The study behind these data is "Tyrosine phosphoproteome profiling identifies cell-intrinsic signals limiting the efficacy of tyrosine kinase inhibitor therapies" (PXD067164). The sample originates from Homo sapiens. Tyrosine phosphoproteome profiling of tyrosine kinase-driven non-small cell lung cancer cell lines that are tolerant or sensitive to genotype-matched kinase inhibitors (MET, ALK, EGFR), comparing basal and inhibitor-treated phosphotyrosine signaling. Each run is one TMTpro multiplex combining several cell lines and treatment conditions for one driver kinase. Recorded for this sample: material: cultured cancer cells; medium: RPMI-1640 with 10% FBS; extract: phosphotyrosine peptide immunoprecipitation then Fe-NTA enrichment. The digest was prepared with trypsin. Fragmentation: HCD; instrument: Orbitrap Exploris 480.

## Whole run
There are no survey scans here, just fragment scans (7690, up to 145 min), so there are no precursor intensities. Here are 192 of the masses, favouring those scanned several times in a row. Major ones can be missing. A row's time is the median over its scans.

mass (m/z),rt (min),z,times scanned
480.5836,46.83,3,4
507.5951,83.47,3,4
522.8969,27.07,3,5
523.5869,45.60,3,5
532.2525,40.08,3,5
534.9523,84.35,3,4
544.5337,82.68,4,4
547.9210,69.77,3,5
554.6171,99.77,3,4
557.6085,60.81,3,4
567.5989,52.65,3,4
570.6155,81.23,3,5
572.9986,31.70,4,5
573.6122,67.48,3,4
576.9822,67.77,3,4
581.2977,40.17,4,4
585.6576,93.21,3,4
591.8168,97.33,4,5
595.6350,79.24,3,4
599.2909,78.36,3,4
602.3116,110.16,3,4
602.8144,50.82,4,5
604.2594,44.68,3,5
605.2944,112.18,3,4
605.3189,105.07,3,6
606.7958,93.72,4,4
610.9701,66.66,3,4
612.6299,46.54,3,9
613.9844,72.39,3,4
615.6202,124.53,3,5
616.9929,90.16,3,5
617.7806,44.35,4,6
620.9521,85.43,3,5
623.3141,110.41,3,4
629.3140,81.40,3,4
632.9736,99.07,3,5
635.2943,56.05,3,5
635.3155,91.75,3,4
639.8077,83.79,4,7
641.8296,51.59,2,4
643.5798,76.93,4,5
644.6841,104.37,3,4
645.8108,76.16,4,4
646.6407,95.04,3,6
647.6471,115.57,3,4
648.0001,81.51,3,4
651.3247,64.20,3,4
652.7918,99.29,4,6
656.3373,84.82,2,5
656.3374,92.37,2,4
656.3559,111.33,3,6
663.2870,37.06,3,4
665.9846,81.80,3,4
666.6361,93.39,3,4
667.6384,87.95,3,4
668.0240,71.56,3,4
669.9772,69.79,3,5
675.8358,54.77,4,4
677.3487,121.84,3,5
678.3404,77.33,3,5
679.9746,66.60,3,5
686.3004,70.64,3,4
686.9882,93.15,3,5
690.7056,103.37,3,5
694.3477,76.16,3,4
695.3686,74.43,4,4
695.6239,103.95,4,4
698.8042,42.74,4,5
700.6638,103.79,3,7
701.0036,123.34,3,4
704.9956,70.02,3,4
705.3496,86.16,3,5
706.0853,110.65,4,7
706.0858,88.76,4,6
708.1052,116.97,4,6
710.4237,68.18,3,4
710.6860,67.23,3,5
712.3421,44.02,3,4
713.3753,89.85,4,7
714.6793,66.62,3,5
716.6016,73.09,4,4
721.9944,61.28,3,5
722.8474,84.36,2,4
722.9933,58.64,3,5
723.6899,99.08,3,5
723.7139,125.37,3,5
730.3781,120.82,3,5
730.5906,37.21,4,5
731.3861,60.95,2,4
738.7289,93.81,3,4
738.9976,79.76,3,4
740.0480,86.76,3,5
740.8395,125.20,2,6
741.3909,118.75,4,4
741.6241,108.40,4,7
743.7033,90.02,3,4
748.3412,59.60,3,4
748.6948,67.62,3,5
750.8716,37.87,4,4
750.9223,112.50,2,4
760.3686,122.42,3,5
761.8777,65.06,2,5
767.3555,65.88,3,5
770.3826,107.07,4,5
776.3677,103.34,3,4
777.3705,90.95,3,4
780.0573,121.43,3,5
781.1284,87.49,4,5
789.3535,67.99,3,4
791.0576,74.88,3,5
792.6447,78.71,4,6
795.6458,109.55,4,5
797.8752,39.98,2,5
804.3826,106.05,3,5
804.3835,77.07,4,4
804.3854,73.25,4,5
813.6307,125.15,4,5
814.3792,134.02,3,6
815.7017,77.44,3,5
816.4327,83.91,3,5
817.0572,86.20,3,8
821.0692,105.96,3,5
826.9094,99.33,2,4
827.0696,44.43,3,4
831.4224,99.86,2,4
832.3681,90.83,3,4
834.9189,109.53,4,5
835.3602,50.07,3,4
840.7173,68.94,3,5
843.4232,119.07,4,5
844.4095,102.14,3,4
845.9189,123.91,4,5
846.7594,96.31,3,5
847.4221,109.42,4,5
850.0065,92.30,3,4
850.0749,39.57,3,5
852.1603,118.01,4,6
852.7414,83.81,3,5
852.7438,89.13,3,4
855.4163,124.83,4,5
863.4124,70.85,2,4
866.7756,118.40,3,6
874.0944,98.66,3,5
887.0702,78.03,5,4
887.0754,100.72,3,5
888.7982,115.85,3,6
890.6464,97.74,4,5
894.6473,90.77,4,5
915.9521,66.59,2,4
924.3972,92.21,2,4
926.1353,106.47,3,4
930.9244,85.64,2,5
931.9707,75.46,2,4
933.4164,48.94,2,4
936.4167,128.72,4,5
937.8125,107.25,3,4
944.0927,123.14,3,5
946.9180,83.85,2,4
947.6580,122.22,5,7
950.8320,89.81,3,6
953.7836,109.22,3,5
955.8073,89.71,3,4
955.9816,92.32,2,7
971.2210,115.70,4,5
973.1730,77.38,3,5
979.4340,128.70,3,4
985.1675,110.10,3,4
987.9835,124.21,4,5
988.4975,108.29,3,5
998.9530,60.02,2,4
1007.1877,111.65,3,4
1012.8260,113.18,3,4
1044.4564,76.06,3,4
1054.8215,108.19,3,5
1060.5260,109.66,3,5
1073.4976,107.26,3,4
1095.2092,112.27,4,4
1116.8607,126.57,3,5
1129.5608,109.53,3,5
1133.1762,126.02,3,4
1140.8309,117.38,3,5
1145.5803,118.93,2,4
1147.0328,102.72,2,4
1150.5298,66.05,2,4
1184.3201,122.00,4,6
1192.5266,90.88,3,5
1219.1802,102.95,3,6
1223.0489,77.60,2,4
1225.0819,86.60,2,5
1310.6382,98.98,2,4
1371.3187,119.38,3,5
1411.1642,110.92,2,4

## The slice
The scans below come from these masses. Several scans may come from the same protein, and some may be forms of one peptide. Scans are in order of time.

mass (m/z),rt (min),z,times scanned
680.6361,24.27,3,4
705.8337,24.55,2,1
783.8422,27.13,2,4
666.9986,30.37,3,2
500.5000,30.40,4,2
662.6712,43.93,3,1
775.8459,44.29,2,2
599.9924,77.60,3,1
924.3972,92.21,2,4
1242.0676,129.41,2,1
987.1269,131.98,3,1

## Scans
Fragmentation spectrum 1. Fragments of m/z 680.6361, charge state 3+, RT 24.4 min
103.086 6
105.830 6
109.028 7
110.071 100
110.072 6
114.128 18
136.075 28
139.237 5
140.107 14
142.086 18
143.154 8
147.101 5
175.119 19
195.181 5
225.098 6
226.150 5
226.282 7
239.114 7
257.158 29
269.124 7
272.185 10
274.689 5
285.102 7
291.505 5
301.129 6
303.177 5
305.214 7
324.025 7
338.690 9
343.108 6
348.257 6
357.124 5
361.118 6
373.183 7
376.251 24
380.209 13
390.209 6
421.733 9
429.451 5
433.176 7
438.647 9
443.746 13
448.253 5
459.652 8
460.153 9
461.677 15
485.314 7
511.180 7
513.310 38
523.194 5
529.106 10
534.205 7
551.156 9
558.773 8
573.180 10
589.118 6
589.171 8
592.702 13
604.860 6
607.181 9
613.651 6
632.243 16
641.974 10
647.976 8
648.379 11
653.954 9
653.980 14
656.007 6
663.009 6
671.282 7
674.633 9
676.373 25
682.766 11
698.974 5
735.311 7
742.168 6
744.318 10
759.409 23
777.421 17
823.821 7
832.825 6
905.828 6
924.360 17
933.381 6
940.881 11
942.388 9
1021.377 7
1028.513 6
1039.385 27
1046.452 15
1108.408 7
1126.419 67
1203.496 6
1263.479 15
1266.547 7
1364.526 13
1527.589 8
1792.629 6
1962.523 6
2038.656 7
Proposed peptides:
- (tmtpro)-AHYTHSDY(ph)QYSQR, probability 85%
- (tmtpro)-AHYTHSDYQY(ph)SQR, probability 15%
Source protein: Plakophilin-2 (PKP2, Q99959)
Peak labels under the best match: imm. H = 110.07, imm. Y = 136.08, y1+ = 175.12, internal HS = 225.10, internal TH = 239.11, b2++ = 257.16, internal HY = 301.13, y2+ = 303.18, intact tag = 305.21, b3++ = 338.69, a1+ = 348.26, y3-NH3+ = 373.18, b1+ = 376.25, b4-H2O++ = 380.21, y3+ = 390.21, a2+ = 485.31, b2+ = 513.31, b7++ = 558.77, y9++ = 632.24, precursor-H3PO4+++ = 647.98, a3+ = 648.38, b8-H2O++ = 671.28, precursor-H2O+++ = 674.63, b3+ = 676.37, y10++ = 682.77, b9-H2O++ = 735.31, b9++ = 744.32, b4-H2O+ = 759.41, b4+ = 777.42, y12-H2O++ = 823.82, y12++ = 832.83, y6+ = 924.36, y7-H2O+ = 1021.38, y7+ = 1039.39, y8-H2O+ = 1108.41, y8+ = 1126.42, y9+ = 1263.48, y10+ = 1364.53, y11+ = 1527.59

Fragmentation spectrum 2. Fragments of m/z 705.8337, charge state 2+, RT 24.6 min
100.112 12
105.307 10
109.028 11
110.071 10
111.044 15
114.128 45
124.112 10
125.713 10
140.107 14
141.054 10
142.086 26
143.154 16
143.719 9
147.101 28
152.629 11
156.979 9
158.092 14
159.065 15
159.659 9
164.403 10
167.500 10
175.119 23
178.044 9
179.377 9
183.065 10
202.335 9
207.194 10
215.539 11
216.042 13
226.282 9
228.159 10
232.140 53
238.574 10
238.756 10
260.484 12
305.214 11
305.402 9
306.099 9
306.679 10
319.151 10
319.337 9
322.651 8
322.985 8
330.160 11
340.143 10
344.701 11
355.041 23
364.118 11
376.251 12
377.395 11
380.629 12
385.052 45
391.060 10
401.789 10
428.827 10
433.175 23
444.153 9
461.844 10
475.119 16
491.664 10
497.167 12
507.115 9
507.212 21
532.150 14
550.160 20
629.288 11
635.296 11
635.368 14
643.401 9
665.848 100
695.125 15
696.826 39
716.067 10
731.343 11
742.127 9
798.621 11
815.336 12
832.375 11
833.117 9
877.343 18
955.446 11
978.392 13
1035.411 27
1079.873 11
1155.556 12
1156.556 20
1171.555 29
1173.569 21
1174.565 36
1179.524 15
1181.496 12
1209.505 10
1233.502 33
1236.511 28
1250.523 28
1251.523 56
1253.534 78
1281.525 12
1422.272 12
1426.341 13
Proposed peptides:
- (tmtpro)-AGTTATY(ph)EGR, probability 90%
Source protein: Plakophilin-2 (PKP2, Q99959)
Peak labels: y1-NH3+ = 158.09, y1+ = 175.12, imm. Y(ph) = 216.04, y2+ = 232.14, intact tag = 305.21, b1+ = 376.25, b4+ = 635.37, precursor-H2O++ = 696.83, y7+ = 877.34, y8+ = 978.39, y9+ = 1035.41, b8+ = 1179.52

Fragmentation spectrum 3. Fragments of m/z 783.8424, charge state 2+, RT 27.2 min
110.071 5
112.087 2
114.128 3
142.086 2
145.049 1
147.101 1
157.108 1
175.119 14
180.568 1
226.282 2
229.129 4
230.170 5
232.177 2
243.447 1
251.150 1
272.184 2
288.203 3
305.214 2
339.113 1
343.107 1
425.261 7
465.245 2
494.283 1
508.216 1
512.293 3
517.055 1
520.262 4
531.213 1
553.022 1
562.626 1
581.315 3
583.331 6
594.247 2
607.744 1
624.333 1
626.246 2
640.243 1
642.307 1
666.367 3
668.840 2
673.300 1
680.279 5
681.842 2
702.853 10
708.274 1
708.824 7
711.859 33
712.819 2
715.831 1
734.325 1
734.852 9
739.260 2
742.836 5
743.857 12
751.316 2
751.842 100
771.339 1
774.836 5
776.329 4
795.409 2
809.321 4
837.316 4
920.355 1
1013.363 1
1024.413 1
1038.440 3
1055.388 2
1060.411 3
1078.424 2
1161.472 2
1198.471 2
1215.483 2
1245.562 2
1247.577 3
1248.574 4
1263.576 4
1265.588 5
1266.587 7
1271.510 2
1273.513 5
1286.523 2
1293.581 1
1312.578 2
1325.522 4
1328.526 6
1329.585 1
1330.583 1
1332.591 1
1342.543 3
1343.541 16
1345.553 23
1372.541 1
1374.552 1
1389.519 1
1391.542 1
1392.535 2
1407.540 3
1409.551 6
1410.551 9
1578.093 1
Proposed peptides:
- (tmtpro)-C(cam)Y(ph)EM(ox)ASHLR, probability 99%
Source protein: Profilin-1 (PFN1, P07737)
Peak labels: imm. H = 110.07, imm. R-NH3 = 112.09, y1-H2O+ = 157.11, y1+ = 175.12, y2+ = 288.20, intact tag = 305.21, y3+ = 425.26, b1+ = 465.25, y4-H2O+ = 494.28, y4+ = 512.29, y5+ = 583.33, b7++ = 640.24, y6-CH4SO+ = 666.37, a2+ = 680.28, b2+ = 708.27, precursor-H3PO4++ = 734.85, precursor-CH4SO++ = 751.84, precursor-H2O++ = 774.84, y7-CH4SO+ = 795.41, a3+ = 809.32, b3+ = 837.32, b4-CH4SO+ = 920.36, y8-CH4SO+ = 1038.44, b5+ = 1055.39, b6-CH4SO+ = 1078.42, b7-CH4SO+ = 1215.48, b8-H2O+ = 1374.55

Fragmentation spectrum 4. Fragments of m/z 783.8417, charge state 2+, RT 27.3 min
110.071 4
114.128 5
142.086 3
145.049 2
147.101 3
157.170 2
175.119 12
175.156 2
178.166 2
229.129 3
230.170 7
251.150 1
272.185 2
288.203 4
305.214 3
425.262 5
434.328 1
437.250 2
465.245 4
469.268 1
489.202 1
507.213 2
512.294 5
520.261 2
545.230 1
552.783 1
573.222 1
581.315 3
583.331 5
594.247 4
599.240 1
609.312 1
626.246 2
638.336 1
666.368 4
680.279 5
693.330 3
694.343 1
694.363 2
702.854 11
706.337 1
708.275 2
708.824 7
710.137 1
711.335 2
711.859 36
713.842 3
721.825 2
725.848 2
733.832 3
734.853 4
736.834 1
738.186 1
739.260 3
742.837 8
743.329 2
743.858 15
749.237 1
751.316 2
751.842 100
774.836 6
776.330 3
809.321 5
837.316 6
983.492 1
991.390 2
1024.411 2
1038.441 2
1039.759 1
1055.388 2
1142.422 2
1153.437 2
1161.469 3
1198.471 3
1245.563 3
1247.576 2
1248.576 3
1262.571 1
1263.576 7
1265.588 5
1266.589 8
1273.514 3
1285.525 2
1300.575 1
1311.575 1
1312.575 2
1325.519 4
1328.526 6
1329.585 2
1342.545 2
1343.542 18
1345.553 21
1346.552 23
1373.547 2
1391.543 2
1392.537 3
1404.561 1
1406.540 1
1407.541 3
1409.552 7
The same precursor as scan 3 and at about the same time. The peaks in common include scan 3's b2+, b3+, b5+, y1+, y2+, y3+, y4+ and y5+.
Proposed peptides:
- (tmtpro)-C(cam)Y(ph)EM(ox)ASHLR, probability 99%
Source protein: Profilin-1 (PFN1, P07737)
Peak labels: imm. H = 110.07, y1+ = 175.12, y2+ = 288.20, intact tag = 305.21, y3+ = 425.26, a1+ = 437.25, b1+ = 465.25, y4+ = 512.29, y5+ = 583.33, y6-CH4SO+ = 666.37, a2+ = 680.28, b2+ = 708.28, precursor-H3PO4++ = 734.85, precursor-CH4SO++ = 751.84, precursor-H2O++ = 774.84, a3+ = 809.32, b3+ = 837.32, b5-CH4SO+ = 991.39, y8-CH4SO+ = 1038.44, b5+ = 1055.39, b6+ = 1142.42

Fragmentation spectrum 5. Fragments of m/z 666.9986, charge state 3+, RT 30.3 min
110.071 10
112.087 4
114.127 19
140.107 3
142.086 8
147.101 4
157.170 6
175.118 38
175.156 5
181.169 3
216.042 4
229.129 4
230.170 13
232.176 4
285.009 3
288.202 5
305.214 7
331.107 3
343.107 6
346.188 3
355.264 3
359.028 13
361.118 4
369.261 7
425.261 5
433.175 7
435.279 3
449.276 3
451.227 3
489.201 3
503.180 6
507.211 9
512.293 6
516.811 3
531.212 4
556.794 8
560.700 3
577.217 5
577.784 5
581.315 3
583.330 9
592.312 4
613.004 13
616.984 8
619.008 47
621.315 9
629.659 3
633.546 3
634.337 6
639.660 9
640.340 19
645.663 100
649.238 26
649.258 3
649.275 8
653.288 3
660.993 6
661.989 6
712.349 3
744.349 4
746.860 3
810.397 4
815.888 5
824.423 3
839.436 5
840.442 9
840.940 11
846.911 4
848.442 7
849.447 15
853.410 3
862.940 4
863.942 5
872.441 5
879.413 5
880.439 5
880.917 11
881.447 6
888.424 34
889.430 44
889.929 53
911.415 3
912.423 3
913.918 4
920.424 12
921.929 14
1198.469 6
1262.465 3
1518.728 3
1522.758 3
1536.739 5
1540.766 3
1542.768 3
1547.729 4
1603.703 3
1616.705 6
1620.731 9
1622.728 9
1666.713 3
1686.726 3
Compared with scan 3, the neutral mass is about 432.30 Da heavier. Recurring here: that scan's y1+, y2+, y3+, y4+ and y5+.
Proposed peptides:
- (tmtpro)-K(tmtpro)C(cam)Y(ph)EM(ox)ASHLR, probability 90%
Source protein: Profilin-1 (PFN1, P07737)
Peak labels: imm. H = 110.07, imm. R-NH3 = 112.09, y1+ = 175.12, imm. Y(ph) = 216.04, y2+ = 288.20, intact tag = 305.21, b1++ = 369.26, y3+ = 425.26, b2++ = 449.28, y4+ = 512.29, y5+ = 583.33, precursor-H3PO4+++ = 634.34, precursor-CH4SO+++ = 645.66, precursor-H2O+++ = 660.99, y6-H2O+ = 712.35, b6++ = 744.35, y9-CH4SO+ = 1198.47, y9+ = 1262.47

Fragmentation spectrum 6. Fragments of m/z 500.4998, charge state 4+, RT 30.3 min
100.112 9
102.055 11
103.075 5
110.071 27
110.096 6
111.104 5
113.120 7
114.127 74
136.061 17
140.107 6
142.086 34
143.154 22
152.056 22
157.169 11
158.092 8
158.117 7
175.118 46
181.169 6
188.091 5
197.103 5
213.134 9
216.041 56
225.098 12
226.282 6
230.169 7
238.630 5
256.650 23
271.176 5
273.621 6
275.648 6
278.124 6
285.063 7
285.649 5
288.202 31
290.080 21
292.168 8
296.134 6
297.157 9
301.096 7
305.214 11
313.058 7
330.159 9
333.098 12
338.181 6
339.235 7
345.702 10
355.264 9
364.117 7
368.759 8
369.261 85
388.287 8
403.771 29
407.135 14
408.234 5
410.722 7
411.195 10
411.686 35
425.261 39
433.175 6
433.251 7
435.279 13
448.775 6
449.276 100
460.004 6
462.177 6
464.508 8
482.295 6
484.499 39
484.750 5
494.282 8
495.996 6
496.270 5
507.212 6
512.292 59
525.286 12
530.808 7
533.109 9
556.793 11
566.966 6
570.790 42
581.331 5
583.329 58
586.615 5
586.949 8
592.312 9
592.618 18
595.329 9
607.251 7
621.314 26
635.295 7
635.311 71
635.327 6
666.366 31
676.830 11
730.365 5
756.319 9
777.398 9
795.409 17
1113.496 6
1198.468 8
Same neutral mass as scan 5, at another charge and at about the same time. The peaks in common include that scan's b1++, b2++, y1+, y2+, y3+, y4+ and y5+.
Proposed peptides:
- (tmtpro)-K(tmtpro)C(cam)Y(ph)EM(ox)ASHLR, probability 99%
Source protein: Profilin-1 (PFN1, P07737)
Peak labels: imm. E = 102.06, imm. H = 110.07, y1-NH3+ = 158.09, y1+ = 175.12, internal SH-CO = 197.10, y3++ = 213.13, imm. Y(ph) = 216.04, internal SH = 225.10, y4++ = 256.65, y2-NH3+ = 271.18, internal ASH-H2O = 278.12, y2+ = 288.20, y5++ = 292.17, internal ASH = 296.13, intact tag = 305.21, internal SHL = 338.18, b1++ = 369.26, y3-NH3+ = 408.23, y3+ = 425.26, b2++ = 449.28, precursor-CH4SO++++ = 484.50, precursor-CH4SO++++ M+1 = 484.75, y4-H2O+ = 494.28, precursor-H2O++++ = 496.00, y4+ = 512.29, internal C(cam)Y(ph)E = 533.11, b3++ = 570.79, y5+ = 583.33, b4++ = 635.31, y6-CH4SO+ = 666.37, y6+ = 730.37, y7-CH4SO+ = 795.41, y9-CH4SO+ = 1198.47

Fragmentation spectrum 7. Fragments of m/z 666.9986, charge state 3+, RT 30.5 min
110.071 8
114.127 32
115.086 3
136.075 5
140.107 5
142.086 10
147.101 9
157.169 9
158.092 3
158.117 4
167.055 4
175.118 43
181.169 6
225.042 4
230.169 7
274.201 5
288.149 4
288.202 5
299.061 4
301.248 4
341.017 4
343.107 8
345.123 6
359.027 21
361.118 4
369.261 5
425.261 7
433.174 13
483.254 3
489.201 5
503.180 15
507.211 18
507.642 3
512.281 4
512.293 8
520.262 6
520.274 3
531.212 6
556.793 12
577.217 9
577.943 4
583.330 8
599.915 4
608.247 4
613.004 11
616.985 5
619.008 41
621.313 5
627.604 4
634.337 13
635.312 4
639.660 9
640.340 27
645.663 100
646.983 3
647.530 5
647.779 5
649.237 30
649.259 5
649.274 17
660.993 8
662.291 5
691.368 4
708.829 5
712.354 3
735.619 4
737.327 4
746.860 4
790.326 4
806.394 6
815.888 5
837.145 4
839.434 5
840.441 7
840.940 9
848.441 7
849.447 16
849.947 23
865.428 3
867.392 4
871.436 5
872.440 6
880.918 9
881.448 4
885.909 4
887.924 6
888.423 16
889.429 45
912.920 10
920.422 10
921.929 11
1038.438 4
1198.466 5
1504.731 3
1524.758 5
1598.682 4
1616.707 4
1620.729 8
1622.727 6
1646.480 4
The same precursor as scan 5 and at about the same time. The peaks in common include scan 5's b1++, y1+, y2+, y3+, y4+ and y5+.
Proposed peptides:
- (tmtpro)-K(tmtpro)C(cam)Y(ph)EM(ox)ASHLR, probability 90%
Source protein: Profilin-1 (PFN1, P07737)
Peak labels: imm. H = 110.07, imm. Y = 136.08, y1-NH3+ = 158.09, y1+ = 175.12, y2+ = 288.20, b1++ = 369.26, y3+ = 425.26, y4+ = 512.29, y5+ = 583.33, precursor-H3PO4+++ = 634.34, b4++ = 635.31, precursor-CH4SO+++ = 645.66, precursor-H2O+++ = 660.99, b5++ = 708.83, y6-H2O+ = 712.35, y8-CH4SO+ = 1038.44, y9-CH4SO+ = 1198.47

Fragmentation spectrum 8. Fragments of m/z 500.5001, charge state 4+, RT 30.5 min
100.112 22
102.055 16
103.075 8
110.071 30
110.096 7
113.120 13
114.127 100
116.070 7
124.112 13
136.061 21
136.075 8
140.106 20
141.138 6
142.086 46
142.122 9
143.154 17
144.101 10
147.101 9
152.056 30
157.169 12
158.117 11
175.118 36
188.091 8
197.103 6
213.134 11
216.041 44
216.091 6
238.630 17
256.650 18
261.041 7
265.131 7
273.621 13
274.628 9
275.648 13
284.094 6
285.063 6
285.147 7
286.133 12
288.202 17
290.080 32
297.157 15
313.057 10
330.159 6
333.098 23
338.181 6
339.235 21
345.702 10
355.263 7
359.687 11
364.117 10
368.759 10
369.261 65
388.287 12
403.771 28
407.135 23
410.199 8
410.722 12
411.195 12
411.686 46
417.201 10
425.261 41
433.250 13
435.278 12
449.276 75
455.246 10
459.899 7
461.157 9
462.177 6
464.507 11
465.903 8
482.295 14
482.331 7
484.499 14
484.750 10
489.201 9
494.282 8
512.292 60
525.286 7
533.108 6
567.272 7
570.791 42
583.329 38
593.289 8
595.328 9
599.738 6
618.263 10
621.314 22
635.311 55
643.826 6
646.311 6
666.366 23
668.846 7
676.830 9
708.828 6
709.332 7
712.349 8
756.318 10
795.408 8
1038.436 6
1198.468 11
The same precursor as scan 6 and at about the same time. Shared peaks include that scan's b4++, y1+, y2+, y3+, y3++, y4+, y4++ and y5+.
Proposed peptides:
- (tmtpro)-K(tmtpro)C(cam)Y(ph)EM(ox)ASHLR, probability 99%
Source protein: Profilin-1 (PFN1, P07737)
Peak labels: imm. E = 102.06, imm. H = 110.07, imm. Y = 136.08, y1+ = 175.12, y3++ = 213.13, imm. Y(ph) = 216.04, y4++ = 256.65, y2+ = 288.20, internal SHL = 338.18, b1++ = 369.26, y3+ = 425.26, b2++ = 449.28, precursor-CH4SO++++ = 484.50, precursor-CH4SO++++ M+1 = 484.75, y4-H2O+ = 494.28, y4+ = 512.29, internal C(cam)Y(ph)E = 533.11, b3++ = 570.79, y5+ = 583.33, b4++ = 635.31, y6-CH4SO+ = 666.37, b5++ = 708.83, b5++ M+1 = 709.33, y6-H2O+ = 712.35, y7-CH4SO+ = 795.41, y8-CH4SO+ = 1038.44, y9-CH4SO+ = 1198.47

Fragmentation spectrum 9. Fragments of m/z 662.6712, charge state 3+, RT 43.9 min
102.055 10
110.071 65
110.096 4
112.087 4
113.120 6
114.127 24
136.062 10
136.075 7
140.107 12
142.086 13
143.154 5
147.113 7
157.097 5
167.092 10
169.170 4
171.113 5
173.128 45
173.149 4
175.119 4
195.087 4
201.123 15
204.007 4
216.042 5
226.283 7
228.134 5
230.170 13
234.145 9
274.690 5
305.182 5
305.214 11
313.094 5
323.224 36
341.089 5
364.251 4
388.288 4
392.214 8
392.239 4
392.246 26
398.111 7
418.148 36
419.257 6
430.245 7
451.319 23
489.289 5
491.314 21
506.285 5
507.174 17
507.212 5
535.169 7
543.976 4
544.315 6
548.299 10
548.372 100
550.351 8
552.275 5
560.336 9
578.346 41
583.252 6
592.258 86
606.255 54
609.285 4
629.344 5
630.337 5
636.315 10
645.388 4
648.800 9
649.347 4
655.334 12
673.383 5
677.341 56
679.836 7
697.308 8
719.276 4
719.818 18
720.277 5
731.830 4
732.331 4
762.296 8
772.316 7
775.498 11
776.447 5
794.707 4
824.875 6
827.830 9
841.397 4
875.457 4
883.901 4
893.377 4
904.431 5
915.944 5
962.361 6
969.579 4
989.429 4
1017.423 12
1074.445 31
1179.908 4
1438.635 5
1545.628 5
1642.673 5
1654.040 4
Proposed peptides:
- (tmtpro)-NEEPY(ph)GHLNPK(tmtpro), probability 99%
Source protein: Phosphatidylinositol 4-kinase type 2-alpha (PI4K2A, Q9BTU6)
Peak labels: imm. E = 102.06, imm. H = 110.07, imm. Y = 136.08, imm. Y(ph) = 216.04, y2++ = 274.69, intact tag = 305.21, internal PY(ph)G = 398.11, b1+ = 419.26, y1+ = 451.32, internal PY(ph)GH = 535.17, b2+ = 548.30, y2+ = 548.37, b7++ = 606.26, y3-NH3+ = 645.39, a3+ = 649.35, y8++ = 655.33, b3+ = 677.34, b9++ = 719.82, internal PY(ph)GHLN = 762.30, y4+ = 775.50, y6+ = 969.58, a5+ = 989.43, b5+ = 1017.42, b6+ = 1074.45, b9+ = 1438.64

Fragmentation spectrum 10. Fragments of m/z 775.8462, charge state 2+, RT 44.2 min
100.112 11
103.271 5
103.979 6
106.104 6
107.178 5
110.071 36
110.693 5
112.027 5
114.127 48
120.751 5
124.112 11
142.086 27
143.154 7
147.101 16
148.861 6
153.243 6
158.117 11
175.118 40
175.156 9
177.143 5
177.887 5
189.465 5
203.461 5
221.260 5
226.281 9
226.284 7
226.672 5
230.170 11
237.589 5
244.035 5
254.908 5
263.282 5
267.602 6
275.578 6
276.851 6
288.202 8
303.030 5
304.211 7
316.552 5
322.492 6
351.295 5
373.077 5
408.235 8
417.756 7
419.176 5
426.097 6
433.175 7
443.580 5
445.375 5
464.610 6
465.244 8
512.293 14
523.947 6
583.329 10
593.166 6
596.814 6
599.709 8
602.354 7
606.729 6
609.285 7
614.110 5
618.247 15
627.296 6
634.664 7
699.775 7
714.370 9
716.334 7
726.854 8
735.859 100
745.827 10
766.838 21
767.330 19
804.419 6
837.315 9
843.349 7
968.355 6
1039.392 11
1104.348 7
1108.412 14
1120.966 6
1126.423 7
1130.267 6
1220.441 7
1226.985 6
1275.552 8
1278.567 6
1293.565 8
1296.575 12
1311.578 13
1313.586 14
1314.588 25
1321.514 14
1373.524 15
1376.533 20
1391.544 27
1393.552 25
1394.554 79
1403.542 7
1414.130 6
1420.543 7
Against scan 4, the neutral mass is about 15.99 Da lighter. Shared peaks include scan 4's b1+, b3+, y1+, y2+, y4+ and y5+. Shifted by that mass: that scan's b5+ to 1039.39, b6+ to 1126.42.
Proposed peptides:
- (tmtpro)-C(cam)Y(ph)EMASHLR, probability 99%
Source protein: Profilin-1 (PFN1, P07737)
Peak labels: imm. H = 110.07, y1+ = 175.12, y2+ = 288.20, y3-NH3+ = 408.24, b1+ = 465.24, y4+ = 512.29, y5+ = 583.33, y6+ = 714.37, precursor-H3PO4++ = 726.85, precursor-H2O++ = 766.84, precursor-NH3++ = 767.33, b3+ = 837.32, b4+ = 968.36, b5+ = 1039.39, b6-H2O+ = 1108.41, b6+ = 1126.42

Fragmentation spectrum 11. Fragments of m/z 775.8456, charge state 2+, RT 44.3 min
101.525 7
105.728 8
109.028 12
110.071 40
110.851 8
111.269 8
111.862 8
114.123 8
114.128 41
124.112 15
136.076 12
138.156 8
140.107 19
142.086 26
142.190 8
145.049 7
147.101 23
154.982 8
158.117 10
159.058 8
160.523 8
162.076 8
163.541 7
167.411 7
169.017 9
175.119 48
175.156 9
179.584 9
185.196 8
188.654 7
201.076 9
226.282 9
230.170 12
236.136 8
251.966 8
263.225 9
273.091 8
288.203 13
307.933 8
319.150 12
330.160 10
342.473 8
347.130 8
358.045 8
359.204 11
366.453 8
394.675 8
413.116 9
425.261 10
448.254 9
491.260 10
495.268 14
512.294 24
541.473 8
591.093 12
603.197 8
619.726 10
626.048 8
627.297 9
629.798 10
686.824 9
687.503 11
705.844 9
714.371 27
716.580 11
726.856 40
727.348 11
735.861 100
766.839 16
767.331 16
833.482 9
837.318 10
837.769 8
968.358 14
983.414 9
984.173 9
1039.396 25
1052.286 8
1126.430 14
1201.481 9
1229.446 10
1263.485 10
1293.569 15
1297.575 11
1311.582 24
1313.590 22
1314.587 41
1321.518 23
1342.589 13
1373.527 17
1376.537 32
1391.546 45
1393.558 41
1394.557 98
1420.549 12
The same precursor as scan 10 and at about the same time. Recurring here: that scan's b3+, b4+, b5+, b6+, y1+, y2+, y4+ and y6+.
Proposed peptides:
- (tmtpro)-C(cam)Y(ph)EMASHLR, probability 99%
Source protein: Profilin-1 (PFN1, P07737)
Peak labels: imm. H = 110.07, imm. Y = 136.08, y1+ = 175.12, y2+ = 288.20, y3+ = 425.26, y4-NH3+ = 495.27, y4+ = 512.29, y6+ = 714.37, precursor-H3PO4++ = 726.86, precursor-H2O++ = 766.84, precursor-NH3++ = 767.33, b3+ = 837.32, b4+ = 968.36, b5+ = 1039.40, b6+ = 1126.43, b7+ = 1263.49

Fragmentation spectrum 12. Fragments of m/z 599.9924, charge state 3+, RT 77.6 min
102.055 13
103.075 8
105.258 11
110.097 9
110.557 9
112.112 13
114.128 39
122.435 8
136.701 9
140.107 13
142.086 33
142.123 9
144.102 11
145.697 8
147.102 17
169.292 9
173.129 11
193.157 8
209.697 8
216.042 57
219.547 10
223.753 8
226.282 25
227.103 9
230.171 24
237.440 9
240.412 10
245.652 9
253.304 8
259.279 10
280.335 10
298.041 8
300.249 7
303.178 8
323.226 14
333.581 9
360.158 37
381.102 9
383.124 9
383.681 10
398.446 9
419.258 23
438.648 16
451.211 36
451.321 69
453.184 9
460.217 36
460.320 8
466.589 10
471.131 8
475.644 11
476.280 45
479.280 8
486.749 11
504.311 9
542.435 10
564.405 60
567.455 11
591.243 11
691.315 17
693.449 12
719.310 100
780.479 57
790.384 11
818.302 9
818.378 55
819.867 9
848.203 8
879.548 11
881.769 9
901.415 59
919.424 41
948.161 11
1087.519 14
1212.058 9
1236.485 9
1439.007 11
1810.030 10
Proposed peptides:
- (tmtpro)-NGY(ph)VTVSEIK(tmtpro), probability 99%
Source protein: Vacuolar-sorting protein SNF8 (SNF8, Q96H20)
Peak labels: imm. E = 102.06, imm. Y(ph) = 216.04, b1+ = 419.26, y1+ = 451.32, b2+ = 476.28, y2+ = 564.41, a3+ = 691.32, y3+ = 693.45, b3+ = 719.31, y4+ = 780.48, a4+ = 790.38, b4+ = 818.38, y5+ = 879.55, b5-H2O+ = 901.42, b5+ = 919.42, b7-H2O+ = 1087.52

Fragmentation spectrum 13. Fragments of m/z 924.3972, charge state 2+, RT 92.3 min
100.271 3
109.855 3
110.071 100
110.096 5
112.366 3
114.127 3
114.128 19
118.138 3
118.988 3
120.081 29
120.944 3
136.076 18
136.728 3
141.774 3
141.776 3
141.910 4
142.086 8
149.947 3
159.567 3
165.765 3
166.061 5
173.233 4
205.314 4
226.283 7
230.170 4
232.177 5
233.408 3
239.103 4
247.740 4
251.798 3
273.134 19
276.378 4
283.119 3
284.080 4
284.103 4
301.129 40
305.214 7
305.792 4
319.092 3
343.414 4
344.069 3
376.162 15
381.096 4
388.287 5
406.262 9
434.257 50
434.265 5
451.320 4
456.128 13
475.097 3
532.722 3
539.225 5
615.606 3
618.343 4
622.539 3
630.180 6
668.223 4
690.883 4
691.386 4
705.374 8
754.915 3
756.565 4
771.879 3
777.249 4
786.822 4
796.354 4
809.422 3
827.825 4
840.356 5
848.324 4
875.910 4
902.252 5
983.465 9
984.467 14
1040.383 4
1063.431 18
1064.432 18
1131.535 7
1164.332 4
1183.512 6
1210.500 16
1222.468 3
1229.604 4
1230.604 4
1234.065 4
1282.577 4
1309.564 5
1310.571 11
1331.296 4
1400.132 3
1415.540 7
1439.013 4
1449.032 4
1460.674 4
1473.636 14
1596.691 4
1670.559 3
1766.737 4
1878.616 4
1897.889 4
Proposed peptides:
- (tmtpro)-EPSSY(ph)DFVYHYG, probability 99%
Source protein: Engulfment and cell motility protein 2 (ELMO2, Q96JJ3)
Peak labels: imm. H = 110.07, imm. F = 120.08, imm. Y = 136.08, y2+ = 239.10, intact tag = 305.21, y3+ = 376.16, a1+ = 406.26, b1+ = 434.26, y4+ = 539.23, b3+ = 618.34, internal PSSY(ph)D = 630.18, b4+ = 705.37, internal PSSY(ph)DF = 777.25, b6+ = 1063.43, b6+ M+1 = 1064.43, b7+ = 1210.50, b8+ = 1309.56

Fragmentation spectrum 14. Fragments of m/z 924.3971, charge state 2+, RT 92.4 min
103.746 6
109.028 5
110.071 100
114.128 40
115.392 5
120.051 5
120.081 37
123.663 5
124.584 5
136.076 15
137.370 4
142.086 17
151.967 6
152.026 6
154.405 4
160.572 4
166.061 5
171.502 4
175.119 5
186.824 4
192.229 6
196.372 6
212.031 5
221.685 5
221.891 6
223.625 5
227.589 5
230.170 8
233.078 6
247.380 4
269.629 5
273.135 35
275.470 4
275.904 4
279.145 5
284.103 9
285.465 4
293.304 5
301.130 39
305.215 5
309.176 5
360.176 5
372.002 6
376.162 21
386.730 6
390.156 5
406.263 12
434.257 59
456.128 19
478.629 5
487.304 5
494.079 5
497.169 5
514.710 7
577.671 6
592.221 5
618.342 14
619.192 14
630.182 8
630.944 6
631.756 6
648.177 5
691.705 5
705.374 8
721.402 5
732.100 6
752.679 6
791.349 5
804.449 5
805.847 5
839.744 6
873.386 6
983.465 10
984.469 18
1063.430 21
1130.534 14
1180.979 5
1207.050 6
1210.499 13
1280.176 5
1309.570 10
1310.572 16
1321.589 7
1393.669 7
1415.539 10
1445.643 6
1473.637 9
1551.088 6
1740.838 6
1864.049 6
The same precursor as scan 13 and at about the same time. The peaks in common include that scan's b1+, b3+, b4+, b6+, b7+, b8+ and y3+.
Proposed peptides:
- (tmtpro)-EPSSY(ph)DFVYHYG, probability 55%
- (tmtpro)-EPSSYDFVY(ph)HYG, probability 20%
- (tmtpro)-EPSSYDFVYHY(ph)G, probability 20%
Source protein: Engulfment and cell motility protein 2 (ELMO2, Q96JJ3)
Peak labels under the best match: imm. H = 110.07, imm. F = 120.08, imm. Y = 136.08, intact tag = 305.22, y3+ = 376.16, a1+ = 406.26, b1+ = 434.26, b3+ = 618.34, internal PSSY(ph)D = 630.18, b4+ = 705.37, b6+ = 1063.43, b7+ = 1210.50, b8+ = 1309.57, b8+ M+1 = 1310.57

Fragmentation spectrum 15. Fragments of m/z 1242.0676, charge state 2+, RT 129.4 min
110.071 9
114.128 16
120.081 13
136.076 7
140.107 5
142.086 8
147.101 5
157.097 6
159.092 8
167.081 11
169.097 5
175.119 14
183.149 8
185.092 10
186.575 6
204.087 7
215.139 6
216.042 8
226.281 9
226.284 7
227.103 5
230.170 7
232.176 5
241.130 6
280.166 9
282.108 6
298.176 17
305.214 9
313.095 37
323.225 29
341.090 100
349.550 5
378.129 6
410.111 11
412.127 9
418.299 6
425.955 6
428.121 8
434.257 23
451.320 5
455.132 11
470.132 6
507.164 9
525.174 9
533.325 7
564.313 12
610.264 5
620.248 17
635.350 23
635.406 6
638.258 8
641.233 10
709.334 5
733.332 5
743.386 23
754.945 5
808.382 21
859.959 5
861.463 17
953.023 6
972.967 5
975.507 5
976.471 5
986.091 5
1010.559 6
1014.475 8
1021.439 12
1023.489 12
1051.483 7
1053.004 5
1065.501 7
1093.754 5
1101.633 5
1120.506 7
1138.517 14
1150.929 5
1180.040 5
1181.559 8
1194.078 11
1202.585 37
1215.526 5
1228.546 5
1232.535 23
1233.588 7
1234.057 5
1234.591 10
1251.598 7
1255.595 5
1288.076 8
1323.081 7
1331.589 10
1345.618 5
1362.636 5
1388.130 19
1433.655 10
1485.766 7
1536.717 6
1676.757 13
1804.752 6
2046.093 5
Proposed peptides:
- (tmtpro)-EVC(cam)DGWSLPNPEY(ph)YTLR, probability 50%
- (tmtpro)-EVC(cam)DGWSLPNPEYY(ph)TLR, probability 50%
Source protein: Engulfment and cell motility protein 2 (ELMO2, Q96JJ3)
Peak labels under the best match: imm. Y = 136.08, imm. W = 159.09, y1+ = 175.12, imm. Y(ph) = 216.04, intact tag = 305.21, b1+ = 434.26, b2+ = 533.33, b4+ = 808.38, y7+ = 1021.44, a6+ = 1023.49, b6+ = 1051.48, b7-H2O+ = 1120.51, b7+ = 1138.52, y9+ = 1232.54, b8-H2O+ = 1233.59, b8-H2O+ M+1 = 1234.59, b8+ = 1251.60, y10+ = 1345.62

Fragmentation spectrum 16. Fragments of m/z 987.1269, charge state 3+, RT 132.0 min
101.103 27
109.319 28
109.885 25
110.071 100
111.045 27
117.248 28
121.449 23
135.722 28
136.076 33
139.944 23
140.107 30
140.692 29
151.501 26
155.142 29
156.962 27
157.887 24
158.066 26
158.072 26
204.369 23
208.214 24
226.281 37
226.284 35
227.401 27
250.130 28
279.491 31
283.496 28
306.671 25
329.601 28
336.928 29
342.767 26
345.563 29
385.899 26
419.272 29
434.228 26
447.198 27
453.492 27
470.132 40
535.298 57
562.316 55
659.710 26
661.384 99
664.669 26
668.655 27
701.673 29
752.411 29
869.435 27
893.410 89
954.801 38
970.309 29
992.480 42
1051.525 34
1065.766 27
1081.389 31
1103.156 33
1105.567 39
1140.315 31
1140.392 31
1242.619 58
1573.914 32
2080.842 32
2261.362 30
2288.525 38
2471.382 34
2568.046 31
Proposed peptides:
- (tmtpro)-TSS(ph)VPEY(ph)VYNLHLVENDFVGGR, probability 35%
- (tmtpro)-TS(ph)SVPEY(ph)VYNLHLVENDFVGGR, probability 15%
- (tmtpro)-TSSVPEY(ph)VY(ph)NLHLVENDFVGGR, probability 15%
- (tmtpro)-T(ph)SSVPEY(ph)VYNLHLVENDFVGGR, probability 10%
Source protein: Plakophilin-2 (PKP2, Q99959), if the peptide is right
Peak labels under the best match: imm. H = 110.07, imm. Y = 136.08, internal PEY(ph) = 470.13, y5+ = 535.30, b3-H3PO4+ = 562.32, b4-H3PO4+ = 661.38, y8+ = 893.41, y9+ = 992.48, y10+ = 1105.57, y11+ = 1242.62

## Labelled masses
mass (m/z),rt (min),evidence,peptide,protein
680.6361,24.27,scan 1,(tmtpro)-AHYTHSDY(ph)QYSQR (site uncertain),PKP2
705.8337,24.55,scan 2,(tmtpro)-AGTTATY(ph)EGR,PKP2
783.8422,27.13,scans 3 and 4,(tmtpro)-C(cam)Y(ph)EM(ox)ASHLR,PFN1
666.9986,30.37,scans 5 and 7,(tmtpro)-K(tmtpro)C(cam)Y(ph)EM(ox)ASHLR,PFN1
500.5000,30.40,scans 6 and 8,(tmtpro)-K(tmtpro)C(cam)Y(ph)EM(ox)ASHLR,PFN1
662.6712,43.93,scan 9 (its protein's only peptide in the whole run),(tmtpro)-NEEPY(ph)GHLNPK(tmtpro),PI4K2A (rests on one peptide)
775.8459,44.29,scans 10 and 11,(tmtpro)-C(cam)Y(ph)EMASHLR,PFN1
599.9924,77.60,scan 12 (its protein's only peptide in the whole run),(tmtpro)-NGY(ph)VTVSEIK(tmtpro),SNF8 (rests on one peptide)
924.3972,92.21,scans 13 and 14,(tmtpro)-EPSSY(ph)DFVYHYG,ELMO2
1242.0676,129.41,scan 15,(tmtpro)-EVC(cam)DGWSLPNPEY(ph)YTLR (site uncertain),ELMO2
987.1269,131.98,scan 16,(tmtpro)-TSS(ph)VPEY(ph)VYNLHLVENDFVGGR (only a guess),"PKP2, if the peptide is right"

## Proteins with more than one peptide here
- Scans 1 and 2: 2 peptides of Plakophilin-2 (PKP2, Q99959). These scans cover residues 113-122 and 159-171 of its 881 residues. Scan 16 may belong here too.
- Scans 3, 4, 5, 6, 7, 8, 10 and 11: 2 peptides of Profilin-1 (PFN1, P07737). These scans cover residues 127-136 of its 140 residues.
- Scans 13, 14 and 15: 2 peptides of Engulfment and cell motility protein 2 (ELMO2, Q96JJ3). These scans cover residues 36-52 and 709-720 of its 720 residues.